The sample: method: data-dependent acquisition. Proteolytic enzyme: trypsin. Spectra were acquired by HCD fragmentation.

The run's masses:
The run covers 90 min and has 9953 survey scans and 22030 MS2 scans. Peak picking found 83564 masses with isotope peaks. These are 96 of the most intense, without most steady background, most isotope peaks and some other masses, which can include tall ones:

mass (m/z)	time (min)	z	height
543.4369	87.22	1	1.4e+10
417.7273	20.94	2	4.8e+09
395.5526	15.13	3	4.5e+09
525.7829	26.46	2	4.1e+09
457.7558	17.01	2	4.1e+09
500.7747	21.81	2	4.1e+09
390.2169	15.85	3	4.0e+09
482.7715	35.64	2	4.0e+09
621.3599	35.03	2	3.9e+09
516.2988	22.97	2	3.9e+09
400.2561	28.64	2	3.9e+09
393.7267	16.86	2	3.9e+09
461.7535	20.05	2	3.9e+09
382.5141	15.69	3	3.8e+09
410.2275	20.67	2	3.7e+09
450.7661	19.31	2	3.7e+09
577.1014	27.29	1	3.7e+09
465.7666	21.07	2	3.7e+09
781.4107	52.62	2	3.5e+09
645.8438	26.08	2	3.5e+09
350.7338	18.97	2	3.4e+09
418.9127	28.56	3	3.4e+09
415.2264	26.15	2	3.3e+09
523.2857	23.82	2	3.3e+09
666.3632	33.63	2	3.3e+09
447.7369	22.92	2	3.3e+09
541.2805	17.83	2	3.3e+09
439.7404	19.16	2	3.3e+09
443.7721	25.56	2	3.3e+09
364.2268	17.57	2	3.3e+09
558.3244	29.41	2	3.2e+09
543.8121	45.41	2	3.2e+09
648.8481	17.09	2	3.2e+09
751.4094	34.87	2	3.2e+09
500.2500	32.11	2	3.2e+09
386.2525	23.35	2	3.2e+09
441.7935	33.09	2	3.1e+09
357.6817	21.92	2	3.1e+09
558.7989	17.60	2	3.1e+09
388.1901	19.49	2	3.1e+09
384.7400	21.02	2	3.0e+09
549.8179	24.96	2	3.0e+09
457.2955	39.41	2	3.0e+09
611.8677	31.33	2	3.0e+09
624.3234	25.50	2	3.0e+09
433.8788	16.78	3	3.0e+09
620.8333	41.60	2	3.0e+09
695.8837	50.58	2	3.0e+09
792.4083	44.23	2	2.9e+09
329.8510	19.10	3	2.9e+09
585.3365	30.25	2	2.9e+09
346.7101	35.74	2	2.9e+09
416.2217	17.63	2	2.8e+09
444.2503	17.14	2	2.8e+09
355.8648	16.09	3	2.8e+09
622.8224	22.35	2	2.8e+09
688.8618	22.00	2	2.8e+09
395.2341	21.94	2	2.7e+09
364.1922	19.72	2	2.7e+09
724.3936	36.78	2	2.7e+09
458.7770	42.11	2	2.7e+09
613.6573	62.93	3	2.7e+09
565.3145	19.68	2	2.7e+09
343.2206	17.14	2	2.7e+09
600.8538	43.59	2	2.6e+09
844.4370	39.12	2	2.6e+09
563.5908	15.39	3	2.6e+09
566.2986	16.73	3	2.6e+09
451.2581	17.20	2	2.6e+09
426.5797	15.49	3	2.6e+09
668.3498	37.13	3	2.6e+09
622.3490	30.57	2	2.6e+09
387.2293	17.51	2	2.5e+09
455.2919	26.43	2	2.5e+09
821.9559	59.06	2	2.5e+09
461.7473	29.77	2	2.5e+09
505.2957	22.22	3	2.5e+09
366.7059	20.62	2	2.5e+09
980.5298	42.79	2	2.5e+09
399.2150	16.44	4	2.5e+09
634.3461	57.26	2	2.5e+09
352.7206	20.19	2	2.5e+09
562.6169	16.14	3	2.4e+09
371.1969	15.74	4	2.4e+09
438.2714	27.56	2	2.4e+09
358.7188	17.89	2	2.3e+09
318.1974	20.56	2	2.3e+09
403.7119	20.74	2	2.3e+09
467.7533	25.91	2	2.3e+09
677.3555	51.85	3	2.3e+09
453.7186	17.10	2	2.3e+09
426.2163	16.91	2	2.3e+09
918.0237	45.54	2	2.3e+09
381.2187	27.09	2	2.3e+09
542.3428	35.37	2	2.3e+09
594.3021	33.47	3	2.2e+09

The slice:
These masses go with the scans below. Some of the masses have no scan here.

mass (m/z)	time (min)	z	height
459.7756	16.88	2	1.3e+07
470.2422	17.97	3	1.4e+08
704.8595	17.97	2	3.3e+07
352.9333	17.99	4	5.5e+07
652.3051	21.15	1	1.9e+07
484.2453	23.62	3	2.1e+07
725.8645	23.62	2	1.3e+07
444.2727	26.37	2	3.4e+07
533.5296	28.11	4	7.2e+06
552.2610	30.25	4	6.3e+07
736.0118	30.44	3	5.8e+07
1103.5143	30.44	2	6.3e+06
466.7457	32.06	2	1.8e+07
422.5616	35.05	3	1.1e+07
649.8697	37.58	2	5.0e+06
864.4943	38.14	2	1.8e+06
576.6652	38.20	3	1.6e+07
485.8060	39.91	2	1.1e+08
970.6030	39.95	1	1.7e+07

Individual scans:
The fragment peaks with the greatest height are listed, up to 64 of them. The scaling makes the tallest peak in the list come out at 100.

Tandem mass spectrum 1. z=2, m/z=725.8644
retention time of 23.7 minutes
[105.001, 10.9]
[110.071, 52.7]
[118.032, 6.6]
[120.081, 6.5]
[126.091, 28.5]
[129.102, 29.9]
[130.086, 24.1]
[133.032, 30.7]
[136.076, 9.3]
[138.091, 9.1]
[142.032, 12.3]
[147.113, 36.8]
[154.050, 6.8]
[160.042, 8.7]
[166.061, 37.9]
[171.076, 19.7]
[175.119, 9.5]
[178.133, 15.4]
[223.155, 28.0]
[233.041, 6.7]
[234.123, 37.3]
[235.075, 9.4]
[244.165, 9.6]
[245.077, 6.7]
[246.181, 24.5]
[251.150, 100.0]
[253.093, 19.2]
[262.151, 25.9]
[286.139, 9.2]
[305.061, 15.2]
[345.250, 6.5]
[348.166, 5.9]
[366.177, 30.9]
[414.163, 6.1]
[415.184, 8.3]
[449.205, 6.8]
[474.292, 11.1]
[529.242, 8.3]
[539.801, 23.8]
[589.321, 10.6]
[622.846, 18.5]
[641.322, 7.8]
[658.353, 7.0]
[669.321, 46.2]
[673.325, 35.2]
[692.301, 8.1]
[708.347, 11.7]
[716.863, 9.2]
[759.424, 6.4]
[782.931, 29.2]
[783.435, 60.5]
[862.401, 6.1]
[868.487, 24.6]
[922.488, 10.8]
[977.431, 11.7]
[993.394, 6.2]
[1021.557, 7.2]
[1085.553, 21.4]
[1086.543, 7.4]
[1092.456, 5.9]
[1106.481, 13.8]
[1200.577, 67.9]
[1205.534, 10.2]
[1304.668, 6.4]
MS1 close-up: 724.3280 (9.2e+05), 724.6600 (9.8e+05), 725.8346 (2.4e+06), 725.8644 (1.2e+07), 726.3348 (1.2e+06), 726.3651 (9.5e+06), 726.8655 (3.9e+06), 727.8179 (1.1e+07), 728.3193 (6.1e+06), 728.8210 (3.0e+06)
Leading candidate: LHDYYK[Acetyl]DEVVK, 90%
Matched peaks: y1 147.11; y2 246.18; y3 345.25; y4 474.29; y5 589.32; y6 759.42; y7 922.49; y8 1085.55; y9 1200.58; y10^2 669.32; b2 251.15; b3 366.18; b4 529.24; b5 692.30; b6 862.40; b7 977.43; b8 1106.48; b9 1205.53; y1-H2O 129.10; y1-NH3 130.09; b3-H2O 348.17; a2 223.16; parent-H2O^2 716.86; int(DE) 245.08; int(HD) 253.09; int(K[Acetyl]D) 286.14; int(K[Acetyl]DE) 415.18; int(YK[Acetyl]D) 449.21; imm(H) 110.07; imm(K(ac)-NH3) 126.09; imm(Y) 136.08

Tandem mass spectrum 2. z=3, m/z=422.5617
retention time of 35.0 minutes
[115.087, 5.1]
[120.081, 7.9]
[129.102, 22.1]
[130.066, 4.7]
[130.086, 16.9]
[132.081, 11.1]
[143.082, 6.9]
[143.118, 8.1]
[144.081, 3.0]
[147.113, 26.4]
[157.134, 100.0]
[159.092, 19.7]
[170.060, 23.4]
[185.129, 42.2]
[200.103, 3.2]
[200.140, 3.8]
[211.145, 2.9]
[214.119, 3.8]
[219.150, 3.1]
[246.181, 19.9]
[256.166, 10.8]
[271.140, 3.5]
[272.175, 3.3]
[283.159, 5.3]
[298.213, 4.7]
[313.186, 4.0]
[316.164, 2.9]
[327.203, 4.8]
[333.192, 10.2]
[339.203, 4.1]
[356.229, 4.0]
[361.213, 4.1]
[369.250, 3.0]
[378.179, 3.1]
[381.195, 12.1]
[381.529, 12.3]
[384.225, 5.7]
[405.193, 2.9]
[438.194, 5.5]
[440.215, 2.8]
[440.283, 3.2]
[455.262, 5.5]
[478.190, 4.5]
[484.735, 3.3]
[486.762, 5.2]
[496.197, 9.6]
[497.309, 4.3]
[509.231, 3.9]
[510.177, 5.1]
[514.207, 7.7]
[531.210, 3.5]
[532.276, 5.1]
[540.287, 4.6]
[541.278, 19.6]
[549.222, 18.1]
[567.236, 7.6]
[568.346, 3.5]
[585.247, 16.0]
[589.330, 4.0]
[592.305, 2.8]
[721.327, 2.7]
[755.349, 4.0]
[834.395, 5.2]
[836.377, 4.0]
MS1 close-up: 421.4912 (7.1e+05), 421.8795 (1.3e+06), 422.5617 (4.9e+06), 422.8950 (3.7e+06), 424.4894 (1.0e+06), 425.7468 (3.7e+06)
Leading candidate: AILAAAGIAEDVK, carrying an aluminium ion in place of three protons (+23.958 Da) at an undetermined site, 90%
Matched peaks: y1 147.11; y2 246.18; y4 514.21; y5 585.25; y7 755.35; y7^2 378.18; y10^2 484.74; y11^2 541.28; b2 185.13; b3 298.21; b4 369.25; b5 440.28; b7 568.35; y1-H2O 129.10; y1-NH3 130.09; y4-H2O 496.20; y5-H2O 567.24; y9-H2O^2 440.22; y11-H2O^2 532.28; a2 157.13; int(AA-CO) 115.09; int(AA) 143.08; int(AAG) 200.10; int(AAA) 214.12; int(LAA) 256.17; int(AAAG) 271.14; int(AAGI) 313.19; int(LAAA) 327.20

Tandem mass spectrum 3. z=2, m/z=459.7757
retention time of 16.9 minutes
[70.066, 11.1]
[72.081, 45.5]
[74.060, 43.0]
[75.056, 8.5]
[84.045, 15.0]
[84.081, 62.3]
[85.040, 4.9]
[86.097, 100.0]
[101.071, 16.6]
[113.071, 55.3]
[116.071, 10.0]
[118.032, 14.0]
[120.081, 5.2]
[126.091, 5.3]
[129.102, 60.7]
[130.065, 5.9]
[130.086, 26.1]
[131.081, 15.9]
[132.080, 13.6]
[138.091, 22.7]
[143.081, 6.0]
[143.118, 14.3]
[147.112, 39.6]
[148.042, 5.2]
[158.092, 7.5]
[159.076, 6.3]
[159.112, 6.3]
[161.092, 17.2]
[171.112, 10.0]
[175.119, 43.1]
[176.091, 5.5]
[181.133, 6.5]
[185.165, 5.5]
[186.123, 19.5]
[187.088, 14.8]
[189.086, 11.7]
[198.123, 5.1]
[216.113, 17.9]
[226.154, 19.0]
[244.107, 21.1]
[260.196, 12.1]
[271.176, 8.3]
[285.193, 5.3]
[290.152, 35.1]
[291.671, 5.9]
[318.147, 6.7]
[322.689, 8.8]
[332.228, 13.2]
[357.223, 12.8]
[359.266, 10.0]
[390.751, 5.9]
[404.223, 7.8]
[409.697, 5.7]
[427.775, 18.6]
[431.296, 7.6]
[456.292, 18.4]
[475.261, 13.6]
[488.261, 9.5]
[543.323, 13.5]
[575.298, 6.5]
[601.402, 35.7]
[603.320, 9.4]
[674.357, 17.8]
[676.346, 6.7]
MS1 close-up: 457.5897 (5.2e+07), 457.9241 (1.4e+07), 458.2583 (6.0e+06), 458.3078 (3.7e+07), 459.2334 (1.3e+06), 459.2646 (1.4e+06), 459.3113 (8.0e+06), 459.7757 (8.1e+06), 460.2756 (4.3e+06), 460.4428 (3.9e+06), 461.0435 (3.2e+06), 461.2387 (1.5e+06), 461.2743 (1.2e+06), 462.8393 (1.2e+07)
Leading candidate: [Carbamidomethyl]-M[Oxidation]IGLVGKK, 45%
Matched peaks: y1 147.11; y3 332.23; y4 431.30; y6 601.40; b2 318.15; y1-H2O 129.10; y1-NH3 130.09; a2 290.15; parent-CH4SO^2 427.78; int(VGK) 285.19; imm(V) 72.08; imm(K-NH3) 84.08; imm(L/I) 86.10

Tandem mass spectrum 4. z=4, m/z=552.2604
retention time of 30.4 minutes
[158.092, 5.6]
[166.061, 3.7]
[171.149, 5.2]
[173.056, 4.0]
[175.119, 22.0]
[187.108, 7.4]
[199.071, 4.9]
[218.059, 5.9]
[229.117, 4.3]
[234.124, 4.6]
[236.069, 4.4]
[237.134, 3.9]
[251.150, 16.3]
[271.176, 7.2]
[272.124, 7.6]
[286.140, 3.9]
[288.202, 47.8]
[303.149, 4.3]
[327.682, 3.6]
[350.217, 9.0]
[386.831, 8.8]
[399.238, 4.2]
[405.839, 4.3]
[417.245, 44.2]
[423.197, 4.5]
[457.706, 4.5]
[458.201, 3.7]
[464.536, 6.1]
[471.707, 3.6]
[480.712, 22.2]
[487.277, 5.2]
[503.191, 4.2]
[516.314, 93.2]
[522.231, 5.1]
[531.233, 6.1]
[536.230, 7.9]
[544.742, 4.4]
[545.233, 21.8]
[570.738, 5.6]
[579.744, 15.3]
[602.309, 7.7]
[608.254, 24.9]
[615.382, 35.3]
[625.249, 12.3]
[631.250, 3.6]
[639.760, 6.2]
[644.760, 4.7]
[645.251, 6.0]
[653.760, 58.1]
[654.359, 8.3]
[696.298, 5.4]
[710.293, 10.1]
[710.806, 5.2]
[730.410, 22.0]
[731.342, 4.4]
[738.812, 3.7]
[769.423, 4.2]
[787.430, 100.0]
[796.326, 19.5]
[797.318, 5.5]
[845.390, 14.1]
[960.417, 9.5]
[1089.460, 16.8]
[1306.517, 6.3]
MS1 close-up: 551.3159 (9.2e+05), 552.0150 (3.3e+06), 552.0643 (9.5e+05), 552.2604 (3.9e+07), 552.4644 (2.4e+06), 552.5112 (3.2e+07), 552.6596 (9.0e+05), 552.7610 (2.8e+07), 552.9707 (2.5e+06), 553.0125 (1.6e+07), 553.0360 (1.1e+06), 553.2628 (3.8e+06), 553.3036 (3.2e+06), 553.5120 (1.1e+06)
Leading candidate: LHVHDENN[Deamidated]EC[Carbamidomethyl]GIGDVVEIR, 98%
Matched peaks: y1 175.12; y2 288.20; y3 417.25; y4 516.31; y5 615.38; y6 730.41; y7 787.43; b2 251.15; b3 350.22; b4 487.28; b5 602.31; b6 731.34; b7 845.39; b7^2 423.20; b8 960.42; b8^2 480.71; b9 1089.46; b9^2 545.23; b10^2 625.25; b11 1306.52; b11^2 653.76; b13^2 738.81; b14^2 796.33; y1-NH3 158.09; y2-NH3 271.18; y3-H2O 399.24; y7-H2O 769.42; b8-H2O^2 471.71; b9-H2O^2 536.23; b11-H2O^2 644.76; b11-NH3^2 645.25; int(GD) 173.06; int(C[Carbamidomethyl]G) 218.06; int(VE) 229.12; int(HV) 237.13; int(GDV) 272.12; int(IGD) 286.14

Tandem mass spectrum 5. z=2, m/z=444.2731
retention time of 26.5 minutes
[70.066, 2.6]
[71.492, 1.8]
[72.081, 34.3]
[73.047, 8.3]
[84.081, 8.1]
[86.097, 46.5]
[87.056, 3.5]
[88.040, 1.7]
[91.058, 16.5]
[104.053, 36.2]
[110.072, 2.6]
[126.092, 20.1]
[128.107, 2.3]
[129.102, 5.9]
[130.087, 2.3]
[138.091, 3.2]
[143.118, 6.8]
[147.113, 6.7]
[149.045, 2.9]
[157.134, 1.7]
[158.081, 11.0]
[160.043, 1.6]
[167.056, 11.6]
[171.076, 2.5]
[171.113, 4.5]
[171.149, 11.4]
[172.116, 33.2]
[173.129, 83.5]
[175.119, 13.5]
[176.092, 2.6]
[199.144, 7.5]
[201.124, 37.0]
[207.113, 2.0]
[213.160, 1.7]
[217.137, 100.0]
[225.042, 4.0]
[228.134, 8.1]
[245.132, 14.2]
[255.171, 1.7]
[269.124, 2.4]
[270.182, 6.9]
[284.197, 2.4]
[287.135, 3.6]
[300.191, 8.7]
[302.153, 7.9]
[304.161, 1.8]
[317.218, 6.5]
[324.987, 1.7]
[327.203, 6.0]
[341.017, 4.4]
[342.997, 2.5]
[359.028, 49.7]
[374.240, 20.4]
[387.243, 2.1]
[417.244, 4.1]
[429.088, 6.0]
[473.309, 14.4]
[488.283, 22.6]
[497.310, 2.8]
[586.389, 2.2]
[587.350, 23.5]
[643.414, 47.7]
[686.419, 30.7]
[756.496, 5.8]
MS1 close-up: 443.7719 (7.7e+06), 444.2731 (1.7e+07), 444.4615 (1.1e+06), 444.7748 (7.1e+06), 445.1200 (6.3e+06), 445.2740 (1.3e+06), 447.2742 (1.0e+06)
Leading candidate: MIGLVGK[Acetyl]K, 90%
Matched peaks: y1 147.11; y2 317.22; y3 374.24; y4 473.31; y5 586.39; y6 643.41; y7 756.50; b2 245.13; b3 302.15; y1-H2O 129.10; y1-NH3 130.09; y2-NH3 300.19; a2 217.14; int(IG) 171.11; int(LV) 213.16; int(GK[Acetyl]) 228.13; int(GLV) 270.18; int(IGL) 284.20; int(VGK[Acetyl]) 327.20; imm(V) 72.08; imm(K-NH3) 84.08; imm(L/I) 86.10; imm(M) 104.05; imm(K(ac)-NH3) 126.09; imm(K(ac)) 143.12

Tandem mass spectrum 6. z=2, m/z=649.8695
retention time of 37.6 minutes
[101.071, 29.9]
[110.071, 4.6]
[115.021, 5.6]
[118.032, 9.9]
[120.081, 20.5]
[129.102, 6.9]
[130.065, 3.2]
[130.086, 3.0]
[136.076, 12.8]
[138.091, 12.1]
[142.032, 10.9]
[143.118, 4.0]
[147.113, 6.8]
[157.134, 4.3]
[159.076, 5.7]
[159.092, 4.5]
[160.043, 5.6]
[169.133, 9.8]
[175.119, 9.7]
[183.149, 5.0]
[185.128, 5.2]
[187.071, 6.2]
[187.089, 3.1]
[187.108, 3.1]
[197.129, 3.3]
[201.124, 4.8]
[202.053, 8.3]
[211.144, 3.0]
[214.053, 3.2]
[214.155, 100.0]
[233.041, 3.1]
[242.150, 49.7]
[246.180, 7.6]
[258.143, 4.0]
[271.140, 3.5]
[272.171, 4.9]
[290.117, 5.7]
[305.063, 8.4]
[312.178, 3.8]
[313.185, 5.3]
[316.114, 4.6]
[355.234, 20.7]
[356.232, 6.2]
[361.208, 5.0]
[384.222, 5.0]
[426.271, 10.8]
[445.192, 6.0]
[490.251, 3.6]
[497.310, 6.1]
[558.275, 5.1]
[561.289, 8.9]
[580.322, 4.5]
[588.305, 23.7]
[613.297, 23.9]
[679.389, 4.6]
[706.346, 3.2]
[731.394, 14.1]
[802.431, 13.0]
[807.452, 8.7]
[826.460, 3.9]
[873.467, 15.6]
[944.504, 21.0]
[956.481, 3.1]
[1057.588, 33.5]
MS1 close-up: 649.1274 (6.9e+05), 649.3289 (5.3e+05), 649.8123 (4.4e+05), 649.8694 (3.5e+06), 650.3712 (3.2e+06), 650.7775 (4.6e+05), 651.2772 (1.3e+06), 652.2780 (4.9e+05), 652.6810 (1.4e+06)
Leading candidate: [Carbamidomethyl]-AILAAAGIAEDVK, 70%
Matched peaks: y1 147.11; y2 246.18; y3 361.21; y4 490.25; y5 561.29; y7 731.39; y8 802.43; y9 873.47; y10 944.50; y11 1057.59; b2 242.15; b3 355.23; b4 426.27; b5 497.31; y1-H2O 129.10; y1-NH3 130.09; a1 101.07; a2 214.16; int(LA-CO) 157.13; int(LA) 185.13; int(AAAG) 271.14; int(AAGI) 313.19; int(AED) 316.11

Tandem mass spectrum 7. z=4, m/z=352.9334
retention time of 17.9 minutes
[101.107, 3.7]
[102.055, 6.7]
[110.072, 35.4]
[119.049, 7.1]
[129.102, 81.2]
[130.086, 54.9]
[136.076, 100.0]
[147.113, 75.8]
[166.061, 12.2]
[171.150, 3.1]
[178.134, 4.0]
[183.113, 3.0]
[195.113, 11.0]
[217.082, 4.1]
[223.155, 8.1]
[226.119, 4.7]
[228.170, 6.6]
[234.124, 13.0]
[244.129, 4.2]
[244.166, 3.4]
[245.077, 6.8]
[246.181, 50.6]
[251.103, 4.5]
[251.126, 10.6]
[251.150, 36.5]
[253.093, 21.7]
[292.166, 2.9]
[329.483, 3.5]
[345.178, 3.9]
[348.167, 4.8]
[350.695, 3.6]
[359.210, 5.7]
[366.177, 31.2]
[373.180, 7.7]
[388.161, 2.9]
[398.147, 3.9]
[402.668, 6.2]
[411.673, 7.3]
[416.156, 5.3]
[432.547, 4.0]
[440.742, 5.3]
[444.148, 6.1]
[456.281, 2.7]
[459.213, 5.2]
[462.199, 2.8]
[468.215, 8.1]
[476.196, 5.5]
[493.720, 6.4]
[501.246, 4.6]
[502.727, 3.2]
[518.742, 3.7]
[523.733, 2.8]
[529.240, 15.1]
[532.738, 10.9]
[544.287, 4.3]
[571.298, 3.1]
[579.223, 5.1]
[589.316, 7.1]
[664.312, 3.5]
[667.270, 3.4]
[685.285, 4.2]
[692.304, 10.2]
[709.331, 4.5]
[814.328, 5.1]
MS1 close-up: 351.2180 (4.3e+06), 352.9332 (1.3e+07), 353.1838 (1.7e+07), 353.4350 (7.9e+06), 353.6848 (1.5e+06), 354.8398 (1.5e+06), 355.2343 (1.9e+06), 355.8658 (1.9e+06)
Against scan 1, this peptide measures about 42.01 Da lighter. The peaks in common include that scan's b2, b3, b4, b5, y1, y2 and y5.
Leading candidate: LHDYYKDEVVK, 99%
Matched peaks: y1 147.11; y2 246.18; y5 589.32; y6^2 359.21; y7^2 440.74; y10^3 432.55; b2 251.15; b3 366.18; b4 529.24; b5 692.30; b7^2 468.22; b8^2 532.74; y1-H2O 129.10; y1-NH3 130.09; y2-H2O 228.17; y4-H2O 456.28; y6-NH3^2 350.70; b3-H2O 348.17; b7-H2O^2 459.21; b8-H2O^2 523.73; a2 223.16; a4 501.25; a5 664.31; int(DE-CO) 217.08; int(KD) 244.13; int(DE) 245.08; int(HD) 253.09; int(YK) 292.17; int(HDY) 416.16; int(HDYY) 579.22; imm(K) 101.11; imm(E) 102.06; imm(H) 110.07; imm(Y) 136.08

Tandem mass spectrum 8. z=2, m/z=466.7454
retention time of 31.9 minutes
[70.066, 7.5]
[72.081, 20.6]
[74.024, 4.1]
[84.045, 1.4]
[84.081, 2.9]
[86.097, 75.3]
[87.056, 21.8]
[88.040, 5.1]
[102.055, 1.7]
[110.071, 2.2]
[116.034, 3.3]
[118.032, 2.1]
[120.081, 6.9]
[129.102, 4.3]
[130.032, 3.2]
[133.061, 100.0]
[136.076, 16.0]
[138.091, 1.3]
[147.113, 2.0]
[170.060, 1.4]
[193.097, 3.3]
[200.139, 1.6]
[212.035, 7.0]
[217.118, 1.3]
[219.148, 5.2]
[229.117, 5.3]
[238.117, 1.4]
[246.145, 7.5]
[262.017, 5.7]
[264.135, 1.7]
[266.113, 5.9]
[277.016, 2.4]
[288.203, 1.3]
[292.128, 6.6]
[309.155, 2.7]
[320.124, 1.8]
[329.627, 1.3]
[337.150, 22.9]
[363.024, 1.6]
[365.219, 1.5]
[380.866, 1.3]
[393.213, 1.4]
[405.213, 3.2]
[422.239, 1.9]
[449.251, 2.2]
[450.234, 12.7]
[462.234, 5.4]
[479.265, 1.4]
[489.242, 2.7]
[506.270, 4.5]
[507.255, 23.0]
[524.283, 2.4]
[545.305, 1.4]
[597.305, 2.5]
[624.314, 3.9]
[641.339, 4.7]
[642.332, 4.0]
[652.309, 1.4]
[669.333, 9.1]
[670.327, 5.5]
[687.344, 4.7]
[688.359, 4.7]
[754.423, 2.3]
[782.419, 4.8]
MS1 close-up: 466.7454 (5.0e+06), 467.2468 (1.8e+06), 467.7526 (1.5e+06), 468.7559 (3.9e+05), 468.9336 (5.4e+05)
Leading candidate: unidentified

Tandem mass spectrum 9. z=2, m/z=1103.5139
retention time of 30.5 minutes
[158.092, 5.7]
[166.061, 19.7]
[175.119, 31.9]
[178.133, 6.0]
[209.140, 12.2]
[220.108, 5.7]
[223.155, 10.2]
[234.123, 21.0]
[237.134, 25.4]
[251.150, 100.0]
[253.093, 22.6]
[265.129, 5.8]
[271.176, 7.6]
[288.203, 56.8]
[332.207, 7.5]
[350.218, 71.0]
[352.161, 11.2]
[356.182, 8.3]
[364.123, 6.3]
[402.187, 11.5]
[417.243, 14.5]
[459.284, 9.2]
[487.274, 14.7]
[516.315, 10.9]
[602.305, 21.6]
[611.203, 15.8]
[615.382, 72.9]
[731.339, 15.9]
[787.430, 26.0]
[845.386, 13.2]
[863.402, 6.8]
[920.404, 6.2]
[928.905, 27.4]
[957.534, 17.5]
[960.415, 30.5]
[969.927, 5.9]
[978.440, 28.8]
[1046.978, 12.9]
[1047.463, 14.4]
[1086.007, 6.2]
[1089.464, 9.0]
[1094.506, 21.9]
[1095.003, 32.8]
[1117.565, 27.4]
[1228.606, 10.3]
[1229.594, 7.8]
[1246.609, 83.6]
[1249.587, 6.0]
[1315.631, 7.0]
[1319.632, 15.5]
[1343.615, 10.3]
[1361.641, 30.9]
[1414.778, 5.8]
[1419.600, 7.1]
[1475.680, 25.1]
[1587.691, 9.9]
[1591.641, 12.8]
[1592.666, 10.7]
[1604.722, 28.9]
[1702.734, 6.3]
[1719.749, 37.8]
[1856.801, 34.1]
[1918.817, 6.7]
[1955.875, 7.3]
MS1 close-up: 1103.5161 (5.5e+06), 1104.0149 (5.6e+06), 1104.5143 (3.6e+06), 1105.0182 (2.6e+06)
Same neutral mass as scan 4, in a different charge state and at about the same time. Shared peaks include that scan's b8, b9, y1, y2, y3, y4, y5 and y7.
Leading candidate: LHVHDENN[Deamidated]EC[Carbamidomethyl]GIGDVVEIR, 99%
Matched peaks: y1 175.12; y2 288.20; y3 417.24; y4 516.32; y5 615.38; y7 787.43; y9 957.53; y10 1117.57; y11 1246.61; y12 1361.64; y13 1475.68; y14 1604.72; y15 1719.75; y16 1856.80; y16^2 928.91; y17 1955.88; y17^2 978.44; y18^2 1046.98; b2 251.15; b3 350.22; b4 487.27; b5 602.31; b6 731.34; b7 845.39; b8 960.42; b9 1089.46; b12 1419.60; b14 1591.64; b17 1918.82; y1-NH3 158.09; y2-NH3 271.18; y11-H2O 1228.61; y12-H2O 1343.62; y14-NH3 1587.69; y15-NH3 1702.73; y17-NH3^2 969.93; b3-H2O 332.21; a2 223.16; a4 459.28; parent-H2O^2 1094.51; parent-NH3^2 1095.00; int(HV-CO) 209.14; int(HV) 237.13; int(HD) 253.09; int(VHD) 352.16

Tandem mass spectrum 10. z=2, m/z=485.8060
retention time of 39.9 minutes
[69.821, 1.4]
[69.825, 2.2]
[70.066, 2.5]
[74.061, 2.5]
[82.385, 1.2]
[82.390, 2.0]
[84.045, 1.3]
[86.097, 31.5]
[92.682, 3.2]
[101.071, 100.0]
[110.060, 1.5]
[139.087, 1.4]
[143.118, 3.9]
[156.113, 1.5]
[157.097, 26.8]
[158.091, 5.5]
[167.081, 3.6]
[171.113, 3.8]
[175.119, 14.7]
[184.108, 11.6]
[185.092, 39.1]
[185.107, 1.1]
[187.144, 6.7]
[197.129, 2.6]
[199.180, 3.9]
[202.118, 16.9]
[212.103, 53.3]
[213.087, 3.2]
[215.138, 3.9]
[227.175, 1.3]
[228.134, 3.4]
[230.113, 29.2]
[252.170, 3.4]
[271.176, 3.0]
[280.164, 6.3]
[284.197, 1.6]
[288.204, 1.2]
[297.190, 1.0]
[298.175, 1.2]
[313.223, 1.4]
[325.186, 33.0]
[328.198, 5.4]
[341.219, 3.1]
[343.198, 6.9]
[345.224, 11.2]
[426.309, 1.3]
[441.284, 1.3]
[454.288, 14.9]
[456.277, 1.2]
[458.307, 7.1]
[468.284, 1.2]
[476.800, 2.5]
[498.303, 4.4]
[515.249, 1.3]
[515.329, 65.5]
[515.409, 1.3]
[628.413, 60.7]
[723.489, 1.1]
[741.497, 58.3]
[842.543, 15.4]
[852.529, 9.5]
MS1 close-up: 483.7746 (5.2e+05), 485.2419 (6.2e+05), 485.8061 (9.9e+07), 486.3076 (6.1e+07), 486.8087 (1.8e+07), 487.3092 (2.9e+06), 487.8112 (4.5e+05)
Leading candidate: [Carbamidomethyl]-ATLLGLGLR, 85%
Matched peaks: y1 175.12; y2 288.20; y3 345.22; y4 458.31; y5 515.33; y6 628.41; y7 741.50; y8 842.54; b2 230.11; b3 343.20; b4 456.28; y1-NH3 158.09; y2-NH3 271.18; y3-NH3 328.20; y4-NH3 441.28; y5-NH3 498.30; b2-H2O 212.10; b3-H2O 325.19; a1 101.07; a2 202.12; parent-H2O^2 476.80; int(LG-CO) 143.12; int(LG) 171.11; int(TL-CO) 187.14; int(TL-H2O) 197.13; int(LL-CO) 199.18; int(TL) 215.14; int(LL) 227.18; int(GLG) 228.13; int(LLG) 284.20; int(LGLG) 341.22; imm(T) 74.06; imm(L/I) 86.10

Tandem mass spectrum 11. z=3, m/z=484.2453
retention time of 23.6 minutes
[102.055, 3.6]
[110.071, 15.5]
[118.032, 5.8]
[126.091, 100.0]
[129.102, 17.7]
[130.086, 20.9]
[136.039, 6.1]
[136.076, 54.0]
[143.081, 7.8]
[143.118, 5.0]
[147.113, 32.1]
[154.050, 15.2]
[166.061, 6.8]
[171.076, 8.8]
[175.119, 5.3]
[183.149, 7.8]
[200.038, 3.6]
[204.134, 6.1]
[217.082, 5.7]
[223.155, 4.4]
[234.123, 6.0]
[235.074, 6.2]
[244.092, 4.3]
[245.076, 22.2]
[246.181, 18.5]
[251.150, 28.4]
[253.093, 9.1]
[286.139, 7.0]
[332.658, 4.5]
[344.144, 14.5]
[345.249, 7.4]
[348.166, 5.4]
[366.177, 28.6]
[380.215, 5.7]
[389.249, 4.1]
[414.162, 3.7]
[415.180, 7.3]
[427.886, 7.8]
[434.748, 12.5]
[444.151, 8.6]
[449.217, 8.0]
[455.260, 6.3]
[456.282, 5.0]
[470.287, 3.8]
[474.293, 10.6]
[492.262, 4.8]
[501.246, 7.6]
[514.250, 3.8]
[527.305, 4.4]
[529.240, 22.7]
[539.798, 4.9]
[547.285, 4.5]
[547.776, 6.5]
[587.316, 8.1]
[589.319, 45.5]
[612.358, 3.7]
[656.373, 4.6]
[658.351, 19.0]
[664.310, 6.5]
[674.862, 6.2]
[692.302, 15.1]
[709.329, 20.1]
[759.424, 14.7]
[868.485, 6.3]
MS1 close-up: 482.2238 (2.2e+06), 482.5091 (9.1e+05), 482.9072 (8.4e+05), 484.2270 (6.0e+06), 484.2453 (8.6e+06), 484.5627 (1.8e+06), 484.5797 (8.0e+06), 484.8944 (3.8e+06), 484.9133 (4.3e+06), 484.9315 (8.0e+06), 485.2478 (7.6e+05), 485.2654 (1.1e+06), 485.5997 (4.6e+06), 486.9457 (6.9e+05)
The same neutral mass as scan 1, at another charge and at about the same time. Recurring here: scan 1's b4, b5, y1, y2, y3, y4, y5 and y6.
Leading candidate: LHDYYK[Acetyl]DEVVK, 90%
Matched peaks: y1 147.11; y2 246.18; y3 345.25; y4 474.29; y5 589.32; y6 759.42; y6^2 380.22; b2 251.15; b3 366.18; b4 529.24; b5 692.30; y1-H2O 129.10; y1-NH3 130.09; y4-H2O 456.28; b3-H2O 348.17; a2 223.16; a4 501.25; a5 664.31; int(DE-CO) 217.08; int(DE) 245.08; int(HD) 253.09; int(K[Acetyl]D) 286.14; int(DEV) 344.14; int(K[Acetyl]DE) 415.18; int(K[Acetyl]DEV) 514.25; imm(E) 102.06; imm(H) 110.07; imm(K(ac)-NH3) 126.09; imm(Y) 136.08; imm(K(ac)) 143.12

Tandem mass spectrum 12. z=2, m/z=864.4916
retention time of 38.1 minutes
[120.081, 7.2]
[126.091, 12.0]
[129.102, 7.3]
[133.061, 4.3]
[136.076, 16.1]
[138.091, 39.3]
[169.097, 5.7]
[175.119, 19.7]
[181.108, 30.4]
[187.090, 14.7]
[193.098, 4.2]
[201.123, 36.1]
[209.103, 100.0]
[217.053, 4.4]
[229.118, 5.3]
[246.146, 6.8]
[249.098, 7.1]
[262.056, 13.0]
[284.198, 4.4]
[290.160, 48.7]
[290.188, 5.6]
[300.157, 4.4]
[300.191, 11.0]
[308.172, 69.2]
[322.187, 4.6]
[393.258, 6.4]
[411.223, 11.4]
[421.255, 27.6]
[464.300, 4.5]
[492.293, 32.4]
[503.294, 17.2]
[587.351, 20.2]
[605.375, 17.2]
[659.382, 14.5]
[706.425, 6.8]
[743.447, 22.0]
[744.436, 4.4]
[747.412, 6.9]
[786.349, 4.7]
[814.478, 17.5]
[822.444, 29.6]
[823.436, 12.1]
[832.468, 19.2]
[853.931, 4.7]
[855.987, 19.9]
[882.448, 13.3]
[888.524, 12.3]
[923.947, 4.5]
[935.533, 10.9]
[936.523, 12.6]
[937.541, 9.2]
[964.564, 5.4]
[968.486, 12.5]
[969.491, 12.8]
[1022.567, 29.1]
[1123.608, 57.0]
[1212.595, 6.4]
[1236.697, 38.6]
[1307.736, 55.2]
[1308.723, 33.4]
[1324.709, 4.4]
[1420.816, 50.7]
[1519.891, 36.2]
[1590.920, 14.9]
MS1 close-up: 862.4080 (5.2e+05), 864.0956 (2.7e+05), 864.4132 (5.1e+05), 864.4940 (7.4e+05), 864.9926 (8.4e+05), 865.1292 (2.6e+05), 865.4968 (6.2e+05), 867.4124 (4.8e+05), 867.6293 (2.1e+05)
Leading candidate: HAVIALTSIYGVGK[Acetyl]TR, 85%
Matched peaks: y1 175.12; y4 503.29; y6 659.38; y7 822.44; y8 935.53; y9 1022.57; y10 1123.61; y11 1236.70; y12 1307.74; y13 1420.82; y14 1519.89; y15 1590.92; b2 209.10; b3 308.17; b4 421.26; b5 492.29; b6 605.38; b7 706.43; b3-H2O 290.16; b9-H2O 888.52; a2 181.11; a4 393.26; a5 464.30; parent-NH3^2 855.99; int(SI) 201.12; int(AVI) 284.20; imm(K(ac)-NH3) 126.09; imm(Y) 136.08

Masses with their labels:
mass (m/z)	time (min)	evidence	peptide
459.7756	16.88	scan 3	[Carbamidomethyl]-M[Oxidation]IGLVGKK (only a guess)
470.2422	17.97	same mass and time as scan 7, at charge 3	LHDYYKDEVVK
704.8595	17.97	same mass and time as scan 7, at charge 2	LHDYYKDEVVK
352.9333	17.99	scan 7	LHDYYKDEVVK
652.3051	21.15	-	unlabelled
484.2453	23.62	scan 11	LHDYYK[Acetyl]DEVVK
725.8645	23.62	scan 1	LHDYYK[Acetyl]DEVVK
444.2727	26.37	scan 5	MIGLVGK[Acetyl]K
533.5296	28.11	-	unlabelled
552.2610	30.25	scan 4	LHVHDENN[Deamidated]EC[Carbamidomethyl]GIGDVVEIR
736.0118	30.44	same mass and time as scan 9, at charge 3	LHVHDENN[Deamidated]EC[Carbamidomethyl]GIGDVVEIR
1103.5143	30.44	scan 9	LHVHDENN[Deamidated]EC[Carbamidomethyl]GIGDVVEIR
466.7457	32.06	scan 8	unlabelled
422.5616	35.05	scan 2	AILAAAGIAEDVK with an aluminium ion in place of three protons (+23.958 Da); the site is not settled
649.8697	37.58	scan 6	[Carbamidomethyl]-AILAAAGIAEDVK (uncertain)
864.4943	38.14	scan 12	HAVIALTSIYGVGK[Acetyl]TR
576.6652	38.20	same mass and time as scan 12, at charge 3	HAVIALTSIYGVGK[Acetyl]TR
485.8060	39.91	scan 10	[Carbamidomethyl]-ATLLGLGLR
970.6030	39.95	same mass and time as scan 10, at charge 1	[Carbamidomethyl]-ATLLGLGLR